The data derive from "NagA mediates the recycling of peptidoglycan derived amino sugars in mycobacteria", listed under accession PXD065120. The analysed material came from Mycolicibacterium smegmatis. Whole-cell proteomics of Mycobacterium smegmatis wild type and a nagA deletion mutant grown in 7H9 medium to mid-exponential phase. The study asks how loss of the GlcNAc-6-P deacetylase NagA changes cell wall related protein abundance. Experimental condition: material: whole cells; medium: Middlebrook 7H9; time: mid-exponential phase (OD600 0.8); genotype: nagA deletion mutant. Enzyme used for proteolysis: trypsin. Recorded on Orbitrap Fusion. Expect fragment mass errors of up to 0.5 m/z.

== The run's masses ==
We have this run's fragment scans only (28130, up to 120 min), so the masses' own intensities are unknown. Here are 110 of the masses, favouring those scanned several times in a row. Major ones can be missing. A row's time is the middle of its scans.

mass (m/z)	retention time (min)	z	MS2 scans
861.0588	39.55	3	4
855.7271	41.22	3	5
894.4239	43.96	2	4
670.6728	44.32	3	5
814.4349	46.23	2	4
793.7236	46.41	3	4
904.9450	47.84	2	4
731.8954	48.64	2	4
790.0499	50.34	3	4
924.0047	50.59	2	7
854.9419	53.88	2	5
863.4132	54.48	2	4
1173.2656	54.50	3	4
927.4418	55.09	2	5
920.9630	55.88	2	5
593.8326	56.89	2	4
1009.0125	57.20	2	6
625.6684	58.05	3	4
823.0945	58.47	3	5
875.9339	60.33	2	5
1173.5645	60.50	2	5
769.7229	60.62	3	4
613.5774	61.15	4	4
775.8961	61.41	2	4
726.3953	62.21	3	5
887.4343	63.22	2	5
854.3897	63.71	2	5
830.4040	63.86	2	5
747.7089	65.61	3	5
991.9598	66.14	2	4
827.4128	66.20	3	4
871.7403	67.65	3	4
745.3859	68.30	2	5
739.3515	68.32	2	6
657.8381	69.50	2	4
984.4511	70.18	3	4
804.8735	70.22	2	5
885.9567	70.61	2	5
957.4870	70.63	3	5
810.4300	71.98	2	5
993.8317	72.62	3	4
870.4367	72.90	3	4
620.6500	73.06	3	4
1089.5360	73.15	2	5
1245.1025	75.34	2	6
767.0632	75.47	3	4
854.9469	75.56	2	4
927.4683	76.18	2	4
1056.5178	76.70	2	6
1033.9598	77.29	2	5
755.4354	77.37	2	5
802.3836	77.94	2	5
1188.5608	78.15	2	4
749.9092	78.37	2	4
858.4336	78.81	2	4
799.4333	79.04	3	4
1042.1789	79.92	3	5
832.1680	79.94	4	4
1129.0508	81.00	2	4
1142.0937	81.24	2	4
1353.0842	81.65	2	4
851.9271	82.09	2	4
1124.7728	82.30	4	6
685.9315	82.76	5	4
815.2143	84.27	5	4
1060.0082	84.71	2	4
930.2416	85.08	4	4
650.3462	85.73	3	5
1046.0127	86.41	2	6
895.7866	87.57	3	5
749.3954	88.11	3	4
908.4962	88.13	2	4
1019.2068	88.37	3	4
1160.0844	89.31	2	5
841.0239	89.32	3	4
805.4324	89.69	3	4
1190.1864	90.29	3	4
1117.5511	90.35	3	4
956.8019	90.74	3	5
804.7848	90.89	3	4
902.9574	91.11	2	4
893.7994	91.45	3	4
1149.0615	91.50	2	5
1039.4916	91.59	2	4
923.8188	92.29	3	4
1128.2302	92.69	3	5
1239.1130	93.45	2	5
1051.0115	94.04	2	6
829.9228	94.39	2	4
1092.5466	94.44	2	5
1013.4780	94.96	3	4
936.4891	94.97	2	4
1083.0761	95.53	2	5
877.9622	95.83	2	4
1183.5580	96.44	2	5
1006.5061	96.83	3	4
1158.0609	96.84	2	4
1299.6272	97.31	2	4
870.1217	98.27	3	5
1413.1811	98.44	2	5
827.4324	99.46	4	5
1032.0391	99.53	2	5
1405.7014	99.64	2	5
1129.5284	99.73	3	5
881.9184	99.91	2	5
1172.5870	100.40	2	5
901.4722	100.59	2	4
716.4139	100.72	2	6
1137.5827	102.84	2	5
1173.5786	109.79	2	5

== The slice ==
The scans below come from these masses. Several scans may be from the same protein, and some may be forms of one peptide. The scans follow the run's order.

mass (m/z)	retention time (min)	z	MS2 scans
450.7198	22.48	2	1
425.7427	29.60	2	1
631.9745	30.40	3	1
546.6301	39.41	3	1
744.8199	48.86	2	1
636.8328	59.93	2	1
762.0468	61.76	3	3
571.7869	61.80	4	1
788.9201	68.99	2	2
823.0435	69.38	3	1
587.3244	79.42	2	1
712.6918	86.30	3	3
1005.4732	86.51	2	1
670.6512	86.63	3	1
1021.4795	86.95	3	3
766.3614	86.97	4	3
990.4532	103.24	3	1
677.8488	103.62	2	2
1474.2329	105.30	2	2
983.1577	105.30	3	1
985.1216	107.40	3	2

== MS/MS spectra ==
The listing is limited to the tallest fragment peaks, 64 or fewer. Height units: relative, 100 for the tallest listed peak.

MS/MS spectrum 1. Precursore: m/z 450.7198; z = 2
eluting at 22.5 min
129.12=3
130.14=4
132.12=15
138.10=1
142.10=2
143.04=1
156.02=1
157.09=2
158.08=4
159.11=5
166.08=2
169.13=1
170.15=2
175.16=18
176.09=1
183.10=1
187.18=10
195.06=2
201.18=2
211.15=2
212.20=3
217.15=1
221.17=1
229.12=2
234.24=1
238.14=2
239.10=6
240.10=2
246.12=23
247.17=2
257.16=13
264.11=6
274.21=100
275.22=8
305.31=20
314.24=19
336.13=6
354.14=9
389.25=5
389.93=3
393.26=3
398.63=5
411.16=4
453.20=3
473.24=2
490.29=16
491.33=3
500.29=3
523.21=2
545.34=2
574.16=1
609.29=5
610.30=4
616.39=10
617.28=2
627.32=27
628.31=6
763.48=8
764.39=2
Peptide call: SWHTDVR
Chance of being right: 99%
Peak assignments: y1-17 = 158.08, immonium W = 159.11, y1 = 175.16, a2 = 246.12, y2-17 or b2-17 = 257.16, y2 = 274.21, y5-18^2 or b5-18^2 = 305.31, y5^2 or b5^2 = 314.24, y3 = 389.25, b3-18 = 393.26, b3 = 411.16, y4-17 = 473.24, y4 = 490.29, y4+i = 491.33, y5 or b5 = 627.32

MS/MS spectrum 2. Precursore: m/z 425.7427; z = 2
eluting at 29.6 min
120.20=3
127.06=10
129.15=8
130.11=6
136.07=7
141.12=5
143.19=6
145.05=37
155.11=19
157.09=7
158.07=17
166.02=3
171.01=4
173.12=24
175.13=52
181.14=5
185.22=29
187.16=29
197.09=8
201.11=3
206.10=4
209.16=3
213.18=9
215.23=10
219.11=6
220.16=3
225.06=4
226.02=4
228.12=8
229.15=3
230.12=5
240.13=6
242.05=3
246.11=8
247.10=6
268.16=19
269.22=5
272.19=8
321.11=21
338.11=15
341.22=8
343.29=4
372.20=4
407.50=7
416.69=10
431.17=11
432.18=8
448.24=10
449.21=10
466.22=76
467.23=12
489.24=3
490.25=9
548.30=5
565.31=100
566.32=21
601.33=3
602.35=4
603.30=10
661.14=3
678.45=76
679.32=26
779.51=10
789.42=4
Peptide call: ATLVQYR
Chance of being right: 99%
Peak assignments: immonium Y = 136.07, a2 = 145.05, b2-18 = 155.11, y1-18 = 157.09, y1-17 = 158.07, b2 = 173.12, y1 = 175.13, b3-18 = 268.16, y2-17 = 321.11, y2 = 338.11, parent-18^2 = 416.69, y3-18 = 448.24, y3-17 = 449.21, y3 = 466.22, y3+i = 467.23, y4-17 = 548.30, y4 = 565.31, y4+i = 566.32, y5 = 678.45, y5+i = 679.32, y6 = 779.51

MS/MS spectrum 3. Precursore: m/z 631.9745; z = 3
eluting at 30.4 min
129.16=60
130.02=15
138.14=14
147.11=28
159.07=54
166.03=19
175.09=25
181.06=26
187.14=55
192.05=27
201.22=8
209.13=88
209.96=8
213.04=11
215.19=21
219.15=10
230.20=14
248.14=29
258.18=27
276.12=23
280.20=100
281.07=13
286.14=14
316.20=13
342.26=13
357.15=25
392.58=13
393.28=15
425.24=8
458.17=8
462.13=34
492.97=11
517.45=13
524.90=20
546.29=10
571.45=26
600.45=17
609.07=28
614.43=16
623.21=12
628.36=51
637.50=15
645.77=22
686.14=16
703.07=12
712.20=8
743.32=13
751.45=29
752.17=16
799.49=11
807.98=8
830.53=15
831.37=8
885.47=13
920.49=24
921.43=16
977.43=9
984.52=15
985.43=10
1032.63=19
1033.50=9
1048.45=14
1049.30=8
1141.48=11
Peptide call: AHALPDEQFSHDGQITK
Chance of being right: 99%
Peak assignments: y1-18 = 129.16, y1 = 147.11, a2 or y3^2 = 181.06, b2 = 209.13, y2-18 = 230.20, y2 = 248.14, b3 = 280.20, b4 = 393.28, y5 = 546.29, y12^2 = 703.07, y13^2 = 751.45, y14^2 = 807.98, y8 = 885.47, y9 = 1032.63, y9+i = 1033.50

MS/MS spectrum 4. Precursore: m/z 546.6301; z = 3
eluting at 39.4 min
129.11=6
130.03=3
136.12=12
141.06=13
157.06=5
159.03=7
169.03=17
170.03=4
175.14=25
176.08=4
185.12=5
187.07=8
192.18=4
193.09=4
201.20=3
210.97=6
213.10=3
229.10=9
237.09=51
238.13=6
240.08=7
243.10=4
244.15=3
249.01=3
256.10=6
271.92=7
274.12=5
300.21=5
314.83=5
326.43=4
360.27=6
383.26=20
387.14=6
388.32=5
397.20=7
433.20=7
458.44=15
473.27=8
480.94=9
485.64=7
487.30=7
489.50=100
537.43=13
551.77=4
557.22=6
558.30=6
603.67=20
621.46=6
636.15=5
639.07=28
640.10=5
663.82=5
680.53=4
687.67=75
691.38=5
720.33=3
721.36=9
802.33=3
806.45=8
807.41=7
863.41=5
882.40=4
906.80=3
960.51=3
Peptide call: TYPALDPDRVHVVR
Chance of being right: 99%
Peak assignments: immonium Y = 136.12, y1 = 175.14, a2 = 237.09, y2 = 274.12, y6^2 = 383.26, b4 = 433.20, y8^2 = 489.50, y10^2 = 603.67, y11^2 = 639.07, y12^2 = 687.67

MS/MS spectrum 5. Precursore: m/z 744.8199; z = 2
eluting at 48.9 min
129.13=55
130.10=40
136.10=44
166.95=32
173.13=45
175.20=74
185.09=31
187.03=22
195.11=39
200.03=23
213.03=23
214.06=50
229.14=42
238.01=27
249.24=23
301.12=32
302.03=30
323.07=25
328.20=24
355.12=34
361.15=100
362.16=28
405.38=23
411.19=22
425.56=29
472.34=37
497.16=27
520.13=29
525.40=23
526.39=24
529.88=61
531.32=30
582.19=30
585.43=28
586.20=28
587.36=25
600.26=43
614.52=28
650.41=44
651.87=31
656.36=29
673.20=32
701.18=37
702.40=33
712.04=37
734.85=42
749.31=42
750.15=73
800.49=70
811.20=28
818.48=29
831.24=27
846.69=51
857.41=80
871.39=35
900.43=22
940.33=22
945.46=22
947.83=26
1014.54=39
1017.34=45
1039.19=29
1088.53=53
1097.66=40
Peptide call: GDEVAC[Carbamidomethyl]PFHDWR
Chance of being right: 99%
Peak assignments: b2 = 173.13, y1 = 175.20, y2 = 361.15, y2+i = 362.16, b5 = 472.34, y9-18^2 = 585.43, y6 = 857.41, y7 = 1017.34, y8 = 1088.53

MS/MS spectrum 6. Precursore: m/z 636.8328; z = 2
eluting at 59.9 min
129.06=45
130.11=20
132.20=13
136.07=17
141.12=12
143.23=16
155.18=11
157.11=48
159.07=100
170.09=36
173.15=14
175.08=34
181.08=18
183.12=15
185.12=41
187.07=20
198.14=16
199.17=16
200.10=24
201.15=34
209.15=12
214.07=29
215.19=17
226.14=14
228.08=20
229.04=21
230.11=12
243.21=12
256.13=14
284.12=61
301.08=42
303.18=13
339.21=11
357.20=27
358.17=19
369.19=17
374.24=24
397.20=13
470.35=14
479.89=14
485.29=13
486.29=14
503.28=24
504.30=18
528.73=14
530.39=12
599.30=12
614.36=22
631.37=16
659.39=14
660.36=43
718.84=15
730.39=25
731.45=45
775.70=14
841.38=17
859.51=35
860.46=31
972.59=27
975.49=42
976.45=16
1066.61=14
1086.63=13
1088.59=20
Peptide call: WNIEVQENLK
Chance of being right: 99%
Peak assignments: y1-18 = 129.06, y2-17 = 243.21, b2-17 = 284.12, b2 = 301.08, y3 = 374.24, b3-17 = 397.20, y4-18 = 485.29, y4-17 = 486.29, y4 = 503.28, y5-17 or a5 = 614.36, y5 = 631.37, y6 = 730.39, y7 = 859.51, y8 = 972.59, y9 = 1086.63

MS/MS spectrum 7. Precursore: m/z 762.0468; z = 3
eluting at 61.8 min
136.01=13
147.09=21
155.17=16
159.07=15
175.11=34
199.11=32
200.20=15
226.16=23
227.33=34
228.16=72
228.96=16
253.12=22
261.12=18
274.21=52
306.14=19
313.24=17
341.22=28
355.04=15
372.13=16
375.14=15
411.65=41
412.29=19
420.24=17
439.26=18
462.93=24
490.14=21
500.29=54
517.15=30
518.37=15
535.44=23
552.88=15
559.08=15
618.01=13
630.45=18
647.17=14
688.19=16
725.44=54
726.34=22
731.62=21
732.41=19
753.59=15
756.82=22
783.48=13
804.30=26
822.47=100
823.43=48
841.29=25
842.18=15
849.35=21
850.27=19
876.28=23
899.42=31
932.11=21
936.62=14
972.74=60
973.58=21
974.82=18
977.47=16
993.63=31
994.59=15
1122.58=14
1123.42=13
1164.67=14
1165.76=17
Peptide call: GGLLFVWHDHEGNPPQPEVR
Chance of being right: 99%
Peak assignments: immonium W = 159.07, y1 = 175.11, b3 = 228.16, y2 = 274.21, a4 = 313.24, b4 = 341.22, y4 = 500.29, y11^2 = 630.45, y12^2 = 688.19, y6 = 725.44, y6+i = 726.34, y7 = 822.47, y7+i = 823.43, y14^2 = 849.35, y15^2 = 899.42, y8 = 936.62, y16^2 = 972.74, y9 = 993.63, y9+i = 994.59, y10 = 1122.58

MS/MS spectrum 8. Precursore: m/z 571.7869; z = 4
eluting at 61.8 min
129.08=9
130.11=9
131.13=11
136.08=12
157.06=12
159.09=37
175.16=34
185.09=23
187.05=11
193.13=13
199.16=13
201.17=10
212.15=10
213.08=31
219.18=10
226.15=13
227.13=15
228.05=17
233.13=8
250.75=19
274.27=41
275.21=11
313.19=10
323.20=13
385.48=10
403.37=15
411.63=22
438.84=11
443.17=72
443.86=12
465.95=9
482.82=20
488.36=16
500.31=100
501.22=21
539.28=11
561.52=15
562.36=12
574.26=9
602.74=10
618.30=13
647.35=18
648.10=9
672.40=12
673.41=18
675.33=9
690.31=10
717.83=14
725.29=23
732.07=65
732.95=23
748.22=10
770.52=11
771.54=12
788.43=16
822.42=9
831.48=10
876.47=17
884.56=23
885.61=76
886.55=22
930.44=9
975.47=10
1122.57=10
Same neutral mass as scan 7, at another charge and at about the same time. Recurring here: scan 7's y1, y2, y4, y6, y7 and y10.
Peptide call: GGLLFVWHDHEGNPPQPEVR
Chance of being right: 90%
Peak assignments: immonium W = 159.09, y1 = 175.16, y4^2 = 250.75, y2 = 274.27, b4-18 = 323.20, y3 = 403.37, b5 = 488.36, y4 = 500.31, y4+i = 501.22, y6 = 725.29, b13^2 = 732.07, b14-18^2 = 771.54, y7 = 822.42, y10 = 1122.57

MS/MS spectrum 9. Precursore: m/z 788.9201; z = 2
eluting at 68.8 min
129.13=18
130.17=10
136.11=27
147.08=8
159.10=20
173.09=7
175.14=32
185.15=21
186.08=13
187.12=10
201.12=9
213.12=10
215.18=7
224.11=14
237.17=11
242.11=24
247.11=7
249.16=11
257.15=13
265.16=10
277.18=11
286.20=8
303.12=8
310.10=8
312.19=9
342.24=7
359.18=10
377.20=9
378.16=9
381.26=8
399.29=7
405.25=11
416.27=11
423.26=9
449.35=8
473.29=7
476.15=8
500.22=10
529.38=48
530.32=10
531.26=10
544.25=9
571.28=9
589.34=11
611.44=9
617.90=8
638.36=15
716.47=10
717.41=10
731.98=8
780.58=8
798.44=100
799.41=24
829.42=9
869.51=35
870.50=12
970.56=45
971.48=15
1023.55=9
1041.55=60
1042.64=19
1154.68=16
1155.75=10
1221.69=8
Peptide call: GTTYLATAPGDLGLAR
Chance of being right: 99%
Peak assignments: immonium Y = 136.11, b2 = 159.10, y1 = 175.14, b3-18 = 242.11, y3-17 = 342.24, y3 = 359.18, y4-17 = 399.29, b4-18 = 405.25, y4 = 416.27, b4 = 423.26, y5 = 529.38, y5+i = 530.32, b6-18 = 589.34, y8 = 798.44, y8+i = 799.41, y9 = 869.51, y9+i = 870.50, y10 = 970.56, y10+i = 971.48, y11-18 = 1023.55, y11 = 1041.55, y11+i = 1042.64, y12 = 1154.68, y12+i = 1155.75

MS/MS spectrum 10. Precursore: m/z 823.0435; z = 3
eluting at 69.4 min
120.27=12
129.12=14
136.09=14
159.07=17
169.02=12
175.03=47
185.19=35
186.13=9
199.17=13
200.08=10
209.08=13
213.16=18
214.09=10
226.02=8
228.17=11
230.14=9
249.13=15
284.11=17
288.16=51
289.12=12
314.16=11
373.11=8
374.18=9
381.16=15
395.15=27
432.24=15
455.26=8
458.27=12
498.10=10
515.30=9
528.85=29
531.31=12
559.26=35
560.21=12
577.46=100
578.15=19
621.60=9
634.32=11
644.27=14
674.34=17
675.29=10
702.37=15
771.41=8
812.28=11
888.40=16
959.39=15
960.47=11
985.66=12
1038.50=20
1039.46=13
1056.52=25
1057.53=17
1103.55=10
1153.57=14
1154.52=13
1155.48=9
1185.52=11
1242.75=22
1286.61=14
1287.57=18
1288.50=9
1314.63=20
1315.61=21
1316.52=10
Peptide call: GDEWRPAPEFEPPADVDTPADR
Chance of being right: 99%
Peak assignments: immonium W = 159.07, y1 = 175.03, b3-18 = 284.11, b8^2 = 455.26, y4 = 458.27, y10^2 = 528.85, y5 = 559.26, y5+i = 560.21, y11^2 = 577.46, b5 = 644.27, y6 = 674.34, y6+i = 675.29, b7 = 812.28, y8 = 888.40, y9 = 959.39, y9+i = 960.47, b9 = 1038.50, y10 = 1056.52, y10+i = 1057.53, y11 = 1153.57, b10 = 1185.52, b11 = 1314.63

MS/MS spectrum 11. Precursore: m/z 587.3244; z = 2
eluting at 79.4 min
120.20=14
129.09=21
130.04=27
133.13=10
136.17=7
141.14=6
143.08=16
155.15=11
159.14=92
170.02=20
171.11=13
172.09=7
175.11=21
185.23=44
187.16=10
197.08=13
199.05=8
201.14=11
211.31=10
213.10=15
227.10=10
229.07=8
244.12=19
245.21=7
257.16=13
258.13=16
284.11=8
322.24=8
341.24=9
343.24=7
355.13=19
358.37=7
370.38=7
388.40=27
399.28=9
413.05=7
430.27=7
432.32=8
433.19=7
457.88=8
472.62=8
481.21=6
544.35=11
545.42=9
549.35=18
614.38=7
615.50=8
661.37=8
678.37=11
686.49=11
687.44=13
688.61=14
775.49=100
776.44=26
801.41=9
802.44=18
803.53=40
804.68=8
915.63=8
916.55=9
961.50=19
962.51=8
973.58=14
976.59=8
Peptide call: VIWPEQVFR
Chance of being right: 99%
Peak assignments: immonium F = 120.20, immonium W = 159.14, y1 = 175.11, a2 = 185.23, b2 = 213.10, y2 = 322.24, y6^2 = 388.40, b3 = 399.28, y7^2 = 481.21, y4 = 549.35, y5-17 = 661.37, y5 = 678.37, y6 = 775.49, y6+i = 776.44, y7 = 961.50, y7+i = 962.51

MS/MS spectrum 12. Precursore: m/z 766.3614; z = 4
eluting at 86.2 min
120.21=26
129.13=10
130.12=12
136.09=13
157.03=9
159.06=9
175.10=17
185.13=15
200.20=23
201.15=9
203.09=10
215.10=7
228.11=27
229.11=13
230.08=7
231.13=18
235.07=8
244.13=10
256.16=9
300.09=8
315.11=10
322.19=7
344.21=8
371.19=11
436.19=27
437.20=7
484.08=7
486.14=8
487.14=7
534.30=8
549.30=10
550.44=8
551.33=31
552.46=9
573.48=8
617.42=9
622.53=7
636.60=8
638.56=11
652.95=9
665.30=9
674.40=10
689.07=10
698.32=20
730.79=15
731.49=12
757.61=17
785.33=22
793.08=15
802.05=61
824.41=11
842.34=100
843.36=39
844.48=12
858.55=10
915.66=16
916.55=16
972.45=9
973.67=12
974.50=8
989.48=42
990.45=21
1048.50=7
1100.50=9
Peptide call: NLSPHGGDKPTGDLAAAIDDQFGSFDNFR
Chance of being right: 99%
Peak assignments: immonium F = 120.21, y1 = 175.10, a2 = 200.20, b2 = 228.11, b3 = 315.11, y2 = 322.19, y3 = 436.19, y3+i = 437.20, b5 = 549.30, y4 = 551.33, y4+i = 552.46, y11^2 = 674.40, y5 = 698.32, b15^2 or y12^2 = 730.79, y6 = 785.33, b17-18^2 or y14-18^2 = 793.08, b17^2 or y14^2 = 802.05, y7 = 842.34, y7+i = 843.36, b18^2 = 858.55, y8-17 = 972.45, b20^2 = 973.67, y8 = 989.48, y8+i = 990.45, y9-17 = 1100.50

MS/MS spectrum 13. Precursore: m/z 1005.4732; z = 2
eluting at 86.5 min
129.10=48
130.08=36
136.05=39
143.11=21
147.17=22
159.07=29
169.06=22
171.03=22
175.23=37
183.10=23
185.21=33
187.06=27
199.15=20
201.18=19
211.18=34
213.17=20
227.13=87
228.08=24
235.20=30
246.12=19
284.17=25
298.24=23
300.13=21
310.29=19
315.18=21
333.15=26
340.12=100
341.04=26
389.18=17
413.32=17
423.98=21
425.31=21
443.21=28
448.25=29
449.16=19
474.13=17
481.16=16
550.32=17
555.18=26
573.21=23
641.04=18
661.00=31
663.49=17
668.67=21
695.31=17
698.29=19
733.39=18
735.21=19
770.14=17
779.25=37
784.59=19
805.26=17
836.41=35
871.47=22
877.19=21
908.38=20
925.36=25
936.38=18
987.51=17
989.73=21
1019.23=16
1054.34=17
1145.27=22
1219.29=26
Peptide call: IPEIPEWHSGEWTDWK
Chance of being right: 99%
Peak assignments: y1-18 = 129.10, y1 = 147.17, immonium W = 159.07, a2 = 183.10, b2 = 211.18, y2-18 = 315.18, y2 = 333.15, b3 = 340.12, a4 = 425.31, y3 = 448.25, b5 = 550.32, y9^2 = 573.21, y5 = 735.21, y12^2 = 779.25

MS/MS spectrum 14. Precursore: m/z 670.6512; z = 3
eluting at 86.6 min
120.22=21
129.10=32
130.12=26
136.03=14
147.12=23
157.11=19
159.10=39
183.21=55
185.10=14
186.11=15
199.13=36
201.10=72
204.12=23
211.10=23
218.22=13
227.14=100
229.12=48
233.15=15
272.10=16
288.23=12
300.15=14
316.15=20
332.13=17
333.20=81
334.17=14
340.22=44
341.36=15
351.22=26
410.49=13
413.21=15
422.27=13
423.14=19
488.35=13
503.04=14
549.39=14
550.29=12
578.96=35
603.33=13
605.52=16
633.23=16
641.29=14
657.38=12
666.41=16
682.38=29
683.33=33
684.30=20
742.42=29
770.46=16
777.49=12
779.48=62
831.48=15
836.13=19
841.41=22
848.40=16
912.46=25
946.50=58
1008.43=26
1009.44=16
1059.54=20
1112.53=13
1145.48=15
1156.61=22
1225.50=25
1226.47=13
Same neutral mass as scan 13, at another charge and at about the same time. Recurring here: scan 13's b2, b3, y1, y2 and y12^2.
Peptide call: IPEIPEWHSGEWTDWK
Chance of being right: 99%
Peak assignments: y1-18 = 129.10, y1 = 147.12, immonium W = 159.10, a2 = 183.21, b2 = 211.10, b4^2 = 227.14, y2-17 = 316.15, y2 = 333.20, b3 = 340.22, y4 = 549.39, y15^3 = 633.23, y10^2 = 666.41, y12-18^2 = 770.46, y12^2 = 779.48, y13^2 = 836.13, y8 = 1008.43, y8+i = 1009.44, y9 = 1145.48

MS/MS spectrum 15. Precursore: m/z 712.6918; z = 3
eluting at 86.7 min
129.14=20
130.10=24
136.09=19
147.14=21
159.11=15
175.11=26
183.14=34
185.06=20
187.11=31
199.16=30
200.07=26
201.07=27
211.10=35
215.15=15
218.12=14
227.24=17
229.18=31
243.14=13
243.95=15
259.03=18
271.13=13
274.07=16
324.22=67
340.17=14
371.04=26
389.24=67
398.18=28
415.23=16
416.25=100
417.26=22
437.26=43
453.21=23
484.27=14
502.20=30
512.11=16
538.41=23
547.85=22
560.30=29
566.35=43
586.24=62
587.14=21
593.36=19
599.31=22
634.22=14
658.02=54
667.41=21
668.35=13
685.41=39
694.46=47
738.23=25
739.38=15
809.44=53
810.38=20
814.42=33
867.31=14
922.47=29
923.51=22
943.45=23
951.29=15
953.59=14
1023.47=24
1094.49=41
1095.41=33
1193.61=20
Peptide call: NLVEHWDEAVEEVGLPTAK
Chance of being right: 99%
Peak assignments: y1-18 = 129.14, y1-17 = 130.10, y1 = 147.14, immonium W = 159.11, y2-17 = 201.07, b2-17 = 211.10, y2 = 218.12, y4 = 416.25, y4+i = 417.26, b9^2 = 547.85, y6 = 586.24, y6+i = 587.14, b5 = 593.36, y7-18 = 667.41, y7 = 685.41, y8 = 814.42, y9 = 943.45, b8 = 1023.47, b9 = 1094.49, b9+i = 1095.41, b10 = 1193.61

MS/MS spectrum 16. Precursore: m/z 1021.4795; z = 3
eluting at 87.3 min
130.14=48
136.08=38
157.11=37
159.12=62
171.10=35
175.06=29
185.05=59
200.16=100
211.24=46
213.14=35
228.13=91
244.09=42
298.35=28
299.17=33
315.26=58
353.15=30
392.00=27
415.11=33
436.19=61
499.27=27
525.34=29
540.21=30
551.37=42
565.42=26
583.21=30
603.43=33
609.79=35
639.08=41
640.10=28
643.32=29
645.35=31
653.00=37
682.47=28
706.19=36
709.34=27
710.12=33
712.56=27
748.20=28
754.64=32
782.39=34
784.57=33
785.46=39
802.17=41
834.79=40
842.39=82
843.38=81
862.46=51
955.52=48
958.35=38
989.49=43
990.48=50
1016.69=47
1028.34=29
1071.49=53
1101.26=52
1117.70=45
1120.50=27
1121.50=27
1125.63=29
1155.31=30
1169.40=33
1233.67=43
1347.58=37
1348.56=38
Same neutral mass as scan 12, at another charge. The peaks in common include that scan's b2, b3, y1, y3, y4, y6, y7 and y8.
Peptide call: NLSPHGGDKPTGDLAAAIDDQFGSFDNFR
Chance of being right: 90%
Peak assignments: y1-18 = 157.11, y1 = 175.06, a2 = 200.16, b2 = 228.13, b3-17 = 298.35, b3 = 315.26, y3 = 436.19, y4 = 551.37, b13^2 = 639.08, y6 = 785.46, y14^2 or b17^2 = 802.17, y7 = 842.39, y8 = 989.49, y9 = 1117.70, y11 = 1347.58, y11+i = 1348.56

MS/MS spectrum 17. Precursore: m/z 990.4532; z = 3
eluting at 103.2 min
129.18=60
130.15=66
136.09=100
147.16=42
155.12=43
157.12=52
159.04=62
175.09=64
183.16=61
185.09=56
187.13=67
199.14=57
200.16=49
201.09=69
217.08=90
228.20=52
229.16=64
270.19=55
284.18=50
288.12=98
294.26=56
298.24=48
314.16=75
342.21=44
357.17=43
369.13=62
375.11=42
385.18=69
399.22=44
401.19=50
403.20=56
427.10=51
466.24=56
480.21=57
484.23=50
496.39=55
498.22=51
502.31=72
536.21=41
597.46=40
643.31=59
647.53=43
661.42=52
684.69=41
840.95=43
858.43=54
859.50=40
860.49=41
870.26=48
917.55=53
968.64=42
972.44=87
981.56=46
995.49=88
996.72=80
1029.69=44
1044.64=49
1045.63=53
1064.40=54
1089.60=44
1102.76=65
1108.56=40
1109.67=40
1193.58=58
Peptide call: LDSEASYFGPSFM[Oxidation]INWLHNTYGEFK
Chance of being right: 90%
Peak assignments: y1-18 = 129.18, immonium Y = 136.09, y1 = 147.16, immonium W = 159.04, a2 = 201.09, b2 = 229.16, a3 = 288.12, y2 = 294.26, y4 = 480.21, b5-18 or y8^2 = 498.22, y5 = 643.31, y7 = 858.43, y8 = 995.49, y18^2 = 1102.76, y9 = 1108.56

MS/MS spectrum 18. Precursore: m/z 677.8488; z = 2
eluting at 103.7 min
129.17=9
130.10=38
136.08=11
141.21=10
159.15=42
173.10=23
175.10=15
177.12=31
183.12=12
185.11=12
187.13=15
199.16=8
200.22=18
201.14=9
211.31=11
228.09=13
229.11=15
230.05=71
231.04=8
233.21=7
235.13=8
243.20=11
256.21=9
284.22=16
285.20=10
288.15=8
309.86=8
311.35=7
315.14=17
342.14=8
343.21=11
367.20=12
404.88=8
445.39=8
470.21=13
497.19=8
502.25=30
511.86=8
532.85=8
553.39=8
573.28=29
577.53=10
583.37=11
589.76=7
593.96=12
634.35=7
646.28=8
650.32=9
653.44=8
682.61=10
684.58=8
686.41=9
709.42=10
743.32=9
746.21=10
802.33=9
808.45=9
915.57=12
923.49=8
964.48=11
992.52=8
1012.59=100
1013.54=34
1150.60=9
Peptide call: DGGLPLRPWWSA
Chance of being right: 99%
Peak assignments: immonium W = 159.15, b2 = 173.10, y2 = 177.12, b3 = 230.05, a4 = 315.14, b4 = 343.21, b6 = 553.39, b10^2 = 589.76, y5 = 646.28, b7 = 709.42, y6 = 802.33, y7 = 915.57, b9 = 992.52, y8 = 1012.59, y8+i = 1013.54

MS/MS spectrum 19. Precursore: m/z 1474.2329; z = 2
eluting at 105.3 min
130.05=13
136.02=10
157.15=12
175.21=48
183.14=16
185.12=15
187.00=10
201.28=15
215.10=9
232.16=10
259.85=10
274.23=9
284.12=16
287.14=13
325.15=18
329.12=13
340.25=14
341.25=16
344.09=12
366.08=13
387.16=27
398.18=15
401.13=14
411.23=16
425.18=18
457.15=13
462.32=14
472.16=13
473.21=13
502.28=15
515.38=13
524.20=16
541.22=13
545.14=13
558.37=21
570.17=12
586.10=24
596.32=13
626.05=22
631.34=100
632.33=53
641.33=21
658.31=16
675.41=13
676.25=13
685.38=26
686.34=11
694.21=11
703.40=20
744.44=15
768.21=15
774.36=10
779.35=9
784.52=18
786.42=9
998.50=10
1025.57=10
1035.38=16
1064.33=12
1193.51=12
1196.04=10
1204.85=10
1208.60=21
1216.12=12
Peptide call: VGAFGTGLVTAVSNPAAQIDFANDPFPDR
Chance of being right: 90%
Peak assignments: b2 = 157.15, y1 = 175.21, y3 = 387.16, b6-18 = 515.38, y5 = 631.34, y5+i = 632.33, a8 = 675.41, b8-18 = 685.38, b8-18+i = 686.34, b8 = 703.40, b9-18 = 784.52, y10 = 1193.51

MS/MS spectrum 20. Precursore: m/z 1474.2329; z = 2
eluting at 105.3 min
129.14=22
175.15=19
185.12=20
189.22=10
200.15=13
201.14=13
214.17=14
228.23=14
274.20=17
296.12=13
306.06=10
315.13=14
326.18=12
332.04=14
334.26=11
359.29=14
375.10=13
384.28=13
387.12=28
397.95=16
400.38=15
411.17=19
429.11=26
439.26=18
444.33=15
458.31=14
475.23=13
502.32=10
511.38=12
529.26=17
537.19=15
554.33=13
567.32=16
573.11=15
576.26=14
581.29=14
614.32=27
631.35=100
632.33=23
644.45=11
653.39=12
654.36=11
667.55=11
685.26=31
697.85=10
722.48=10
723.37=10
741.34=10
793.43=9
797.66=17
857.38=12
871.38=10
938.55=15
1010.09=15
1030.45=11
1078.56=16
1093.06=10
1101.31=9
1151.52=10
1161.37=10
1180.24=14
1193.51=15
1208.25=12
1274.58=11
The same precursor as scan 19 and at about the same time. Shared peaks include scan 19's y1, y3, y5 and y10.
Peptide call: VGAFGTGLVTAVSNPAAQIDFANDPFPDR
Chance of being right: 90%
Peak assignments: a2 = 129.14, y1 = 175.15, a3 = 200.15, b3 = 228.23, b4 = 375.10, y3 = 387.12, y5-17 = 614.32, y5 = 631.35, y5+i = 632.33, b8-18 = 685.26, y9 = 1078.56, y10 = 1193.51, y23^2 = 1208.25, b14 = 1274.58

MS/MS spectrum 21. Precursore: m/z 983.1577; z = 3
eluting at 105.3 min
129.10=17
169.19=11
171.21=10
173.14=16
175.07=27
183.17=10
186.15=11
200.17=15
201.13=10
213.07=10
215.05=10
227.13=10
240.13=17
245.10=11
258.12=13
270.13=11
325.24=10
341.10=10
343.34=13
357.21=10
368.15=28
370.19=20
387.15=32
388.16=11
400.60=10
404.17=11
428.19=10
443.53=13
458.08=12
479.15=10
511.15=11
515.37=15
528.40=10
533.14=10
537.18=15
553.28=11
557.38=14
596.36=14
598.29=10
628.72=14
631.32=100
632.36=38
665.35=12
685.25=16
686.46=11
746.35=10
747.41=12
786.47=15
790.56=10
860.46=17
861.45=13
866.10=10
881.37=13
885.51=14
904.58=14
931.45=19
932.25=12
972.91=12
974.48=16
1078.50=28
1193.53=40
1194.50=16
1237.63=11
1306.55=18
Same neutral mass as scan 19, at another charge and at about the same time. Shared peaks include that scan's y1, y3, y5 and y10.
Peptide call: VGAFGTGLVTAVSNPAAQIDFANDPFPDR
Chance of being right: 90%
Peak assignments: a2 = 129.10, y1 = 175.07, a3 = 200.17, b4-18 = 357.21, y3-17 = 370.19, y3 = 387.15, y3+i = 388.16, b6 = 533.14, y5 = 631.32, y5+i = 632.36, y6 = 746.35, y7 = 860.46, b10-18 or y16-18^2 = 885.51, y8 = 931.45, y8+i = 932.25, b11 = 974.48, y9 = 1078.50, y10 = 1193.53, y10+i = 1194.50, y11 = 1306.55

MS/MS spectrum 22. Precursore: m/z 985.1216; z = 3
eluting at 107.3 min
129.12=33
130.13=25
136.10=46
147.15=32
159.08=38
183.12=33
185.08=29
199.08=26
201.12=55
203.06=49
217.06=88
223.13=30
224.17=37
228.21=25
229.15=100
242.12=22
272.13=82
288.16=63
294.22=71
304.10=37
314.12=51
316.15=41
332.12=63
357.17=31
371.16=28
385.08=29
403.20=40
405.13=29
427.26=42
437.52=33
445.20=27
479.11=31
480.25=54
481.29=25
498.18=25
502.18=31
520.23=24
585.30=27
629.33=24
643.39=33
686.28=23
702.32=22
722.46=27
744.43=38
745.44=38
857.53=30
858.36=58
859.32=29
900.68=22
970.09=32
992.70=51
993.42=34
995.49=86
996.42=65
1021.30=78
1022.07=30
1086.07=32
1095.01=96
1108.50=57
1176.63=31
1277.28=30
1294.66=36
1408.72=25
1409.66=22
Relative to scan 17, this peptide measures about 15.99 Da lighter. The peaks in common include that scan's b2, y1, y2, y4, y5, y7, y8 and y9. Shifted by that mass, divided by the ion's charge: scan 17's y18^2 to 1095.01.
Peptide call: LDSEASYFGPSFMINWLHNTYGEFK
Chance of being right: 99%
Peak assignments: y1-18 = 129.12, immonium Y = 136.10, y1 = 147.15, immonium W = 159.08, a2 = 201.12, b4^2 = 223.13, b2 = 229.15, a3 = 288.16, y2 = 294.22, b3 = 316.15, y3-18 = 405.13, b4 = 445.20, y4 = 480.25, b5-18 or y8^2 = 498.18, b6-18 = 585.30, y5 = 643.39, y6 = 744.43, y7 = 858.36, y7+i = 859.32, y14^2 = 900.68, y16^2 = 992.70, y8 = 995.49, y8+i = 996.42, y17^2 = 1021.30, y18^2 = 1095.01, y9 = 1108.50, y10 = 1294.66, y11 = 1408.72, y11+i = 1409.66

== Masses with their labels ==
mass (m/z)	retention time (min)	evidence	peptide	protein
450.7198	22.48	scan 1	SWHTDVR	kshA
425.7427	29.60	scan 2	ATLVQYR	Thioesterase-like superfamily protein (I7FDQ0)
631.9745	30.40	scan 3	AHALPDEQFSHDGQITK	cobL
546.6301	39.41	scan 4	TYPALDPDRVHVVR	glgM
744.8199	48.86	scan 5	GDEVAC[Carbamidomethyl]PFHDWR	kshA
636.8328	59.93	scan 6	WNIEVQENLK	kshA
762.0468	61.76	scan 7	GGLLFVWHDHEGNPPQPEVR	kshA
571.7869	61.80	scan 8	GGLLFVWHDHEGNPPQPEVR	kshA
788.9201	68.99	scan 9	GTTYLATAPGDLGLAR	Cyclopropane fatty-acyl-phospholipid synthase (I7FML1)
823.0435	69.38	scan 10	GDEWRPAPEFEPPADVDTPADR	Thioesterase-like superfamily protein (I7FDQ0)
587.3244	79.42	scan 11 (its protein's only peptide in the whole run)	VIWPEQVFR	Cupin 2 protein (A0QZT7) (rests on one peptide)
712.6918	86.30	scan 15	NLVEHWDEAVEEVGLPTAK	Cyclopropane fatty-acyl-phospholipid synthase (I7FML1)
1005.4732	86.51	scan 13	IPEIPEWHSGEWTDWK	kshA
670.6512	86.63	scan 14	IPEIPEWHSGEWTDWK	kshA
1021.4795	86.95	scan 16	NLSPHGGDKPTGDLAAAIDDQFGSFDNFR	Superoxide dismutase (A0R6Q7)
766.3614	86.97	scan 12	NLSPHGGDKPTGDLAAAIDDQFGSFDNFR	Superoxide dismutase (A0R6Q7)
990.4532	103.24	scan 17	LDSEASYFGPSFM[Oxidation]INWLHNTYGEFK	kshA
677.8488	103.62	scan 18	DGGLPLRPWWSA	Cyclopropane fatty-acyl-phospholipid synthase (I7FML1)
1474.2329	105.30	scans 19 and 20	VGAFGTGLVTAVSNPAAQIDFANDPFPDR	Thioesterase-like superfamily protein (I7FDQ0)
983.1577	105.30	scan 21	VGAFGTGLVTAVSNPAAQIDFANDPFPDR	Thioesterase-like superfamily protein (I7FDQ0)
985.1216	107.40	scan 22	LDSEASYFGPSFMINWLHNTYGEFK	kshA

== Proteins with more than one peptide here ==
- Scans 1, 5, 6, 7, 8, 13, 14, 17 and 22: 6 peptides of 3-ketosteroid-9-alpha-monooxygenase, oxygenase component (kshA, A0R4R3). These scans cover residues 79-90, 114-156, 224-248 and 362-371 of its 383 residues.
- Scans 2, 10, 19, 20 and 21: 3 peptides of Thioesterase-like superfamily protein (MSMEI_3177, I7FDQ0). These scans cover residues 118-124, 131-152 and 259-287 of its 291 residues.
- Scans 9, 15 and 18: 3 peptides of Cyclopropane fatty-acyl-phospholipid synthase (MSMEI_6119, I7FML1). These scans cover residues 58-73, 374-392 and 426-437 of its 437 residues.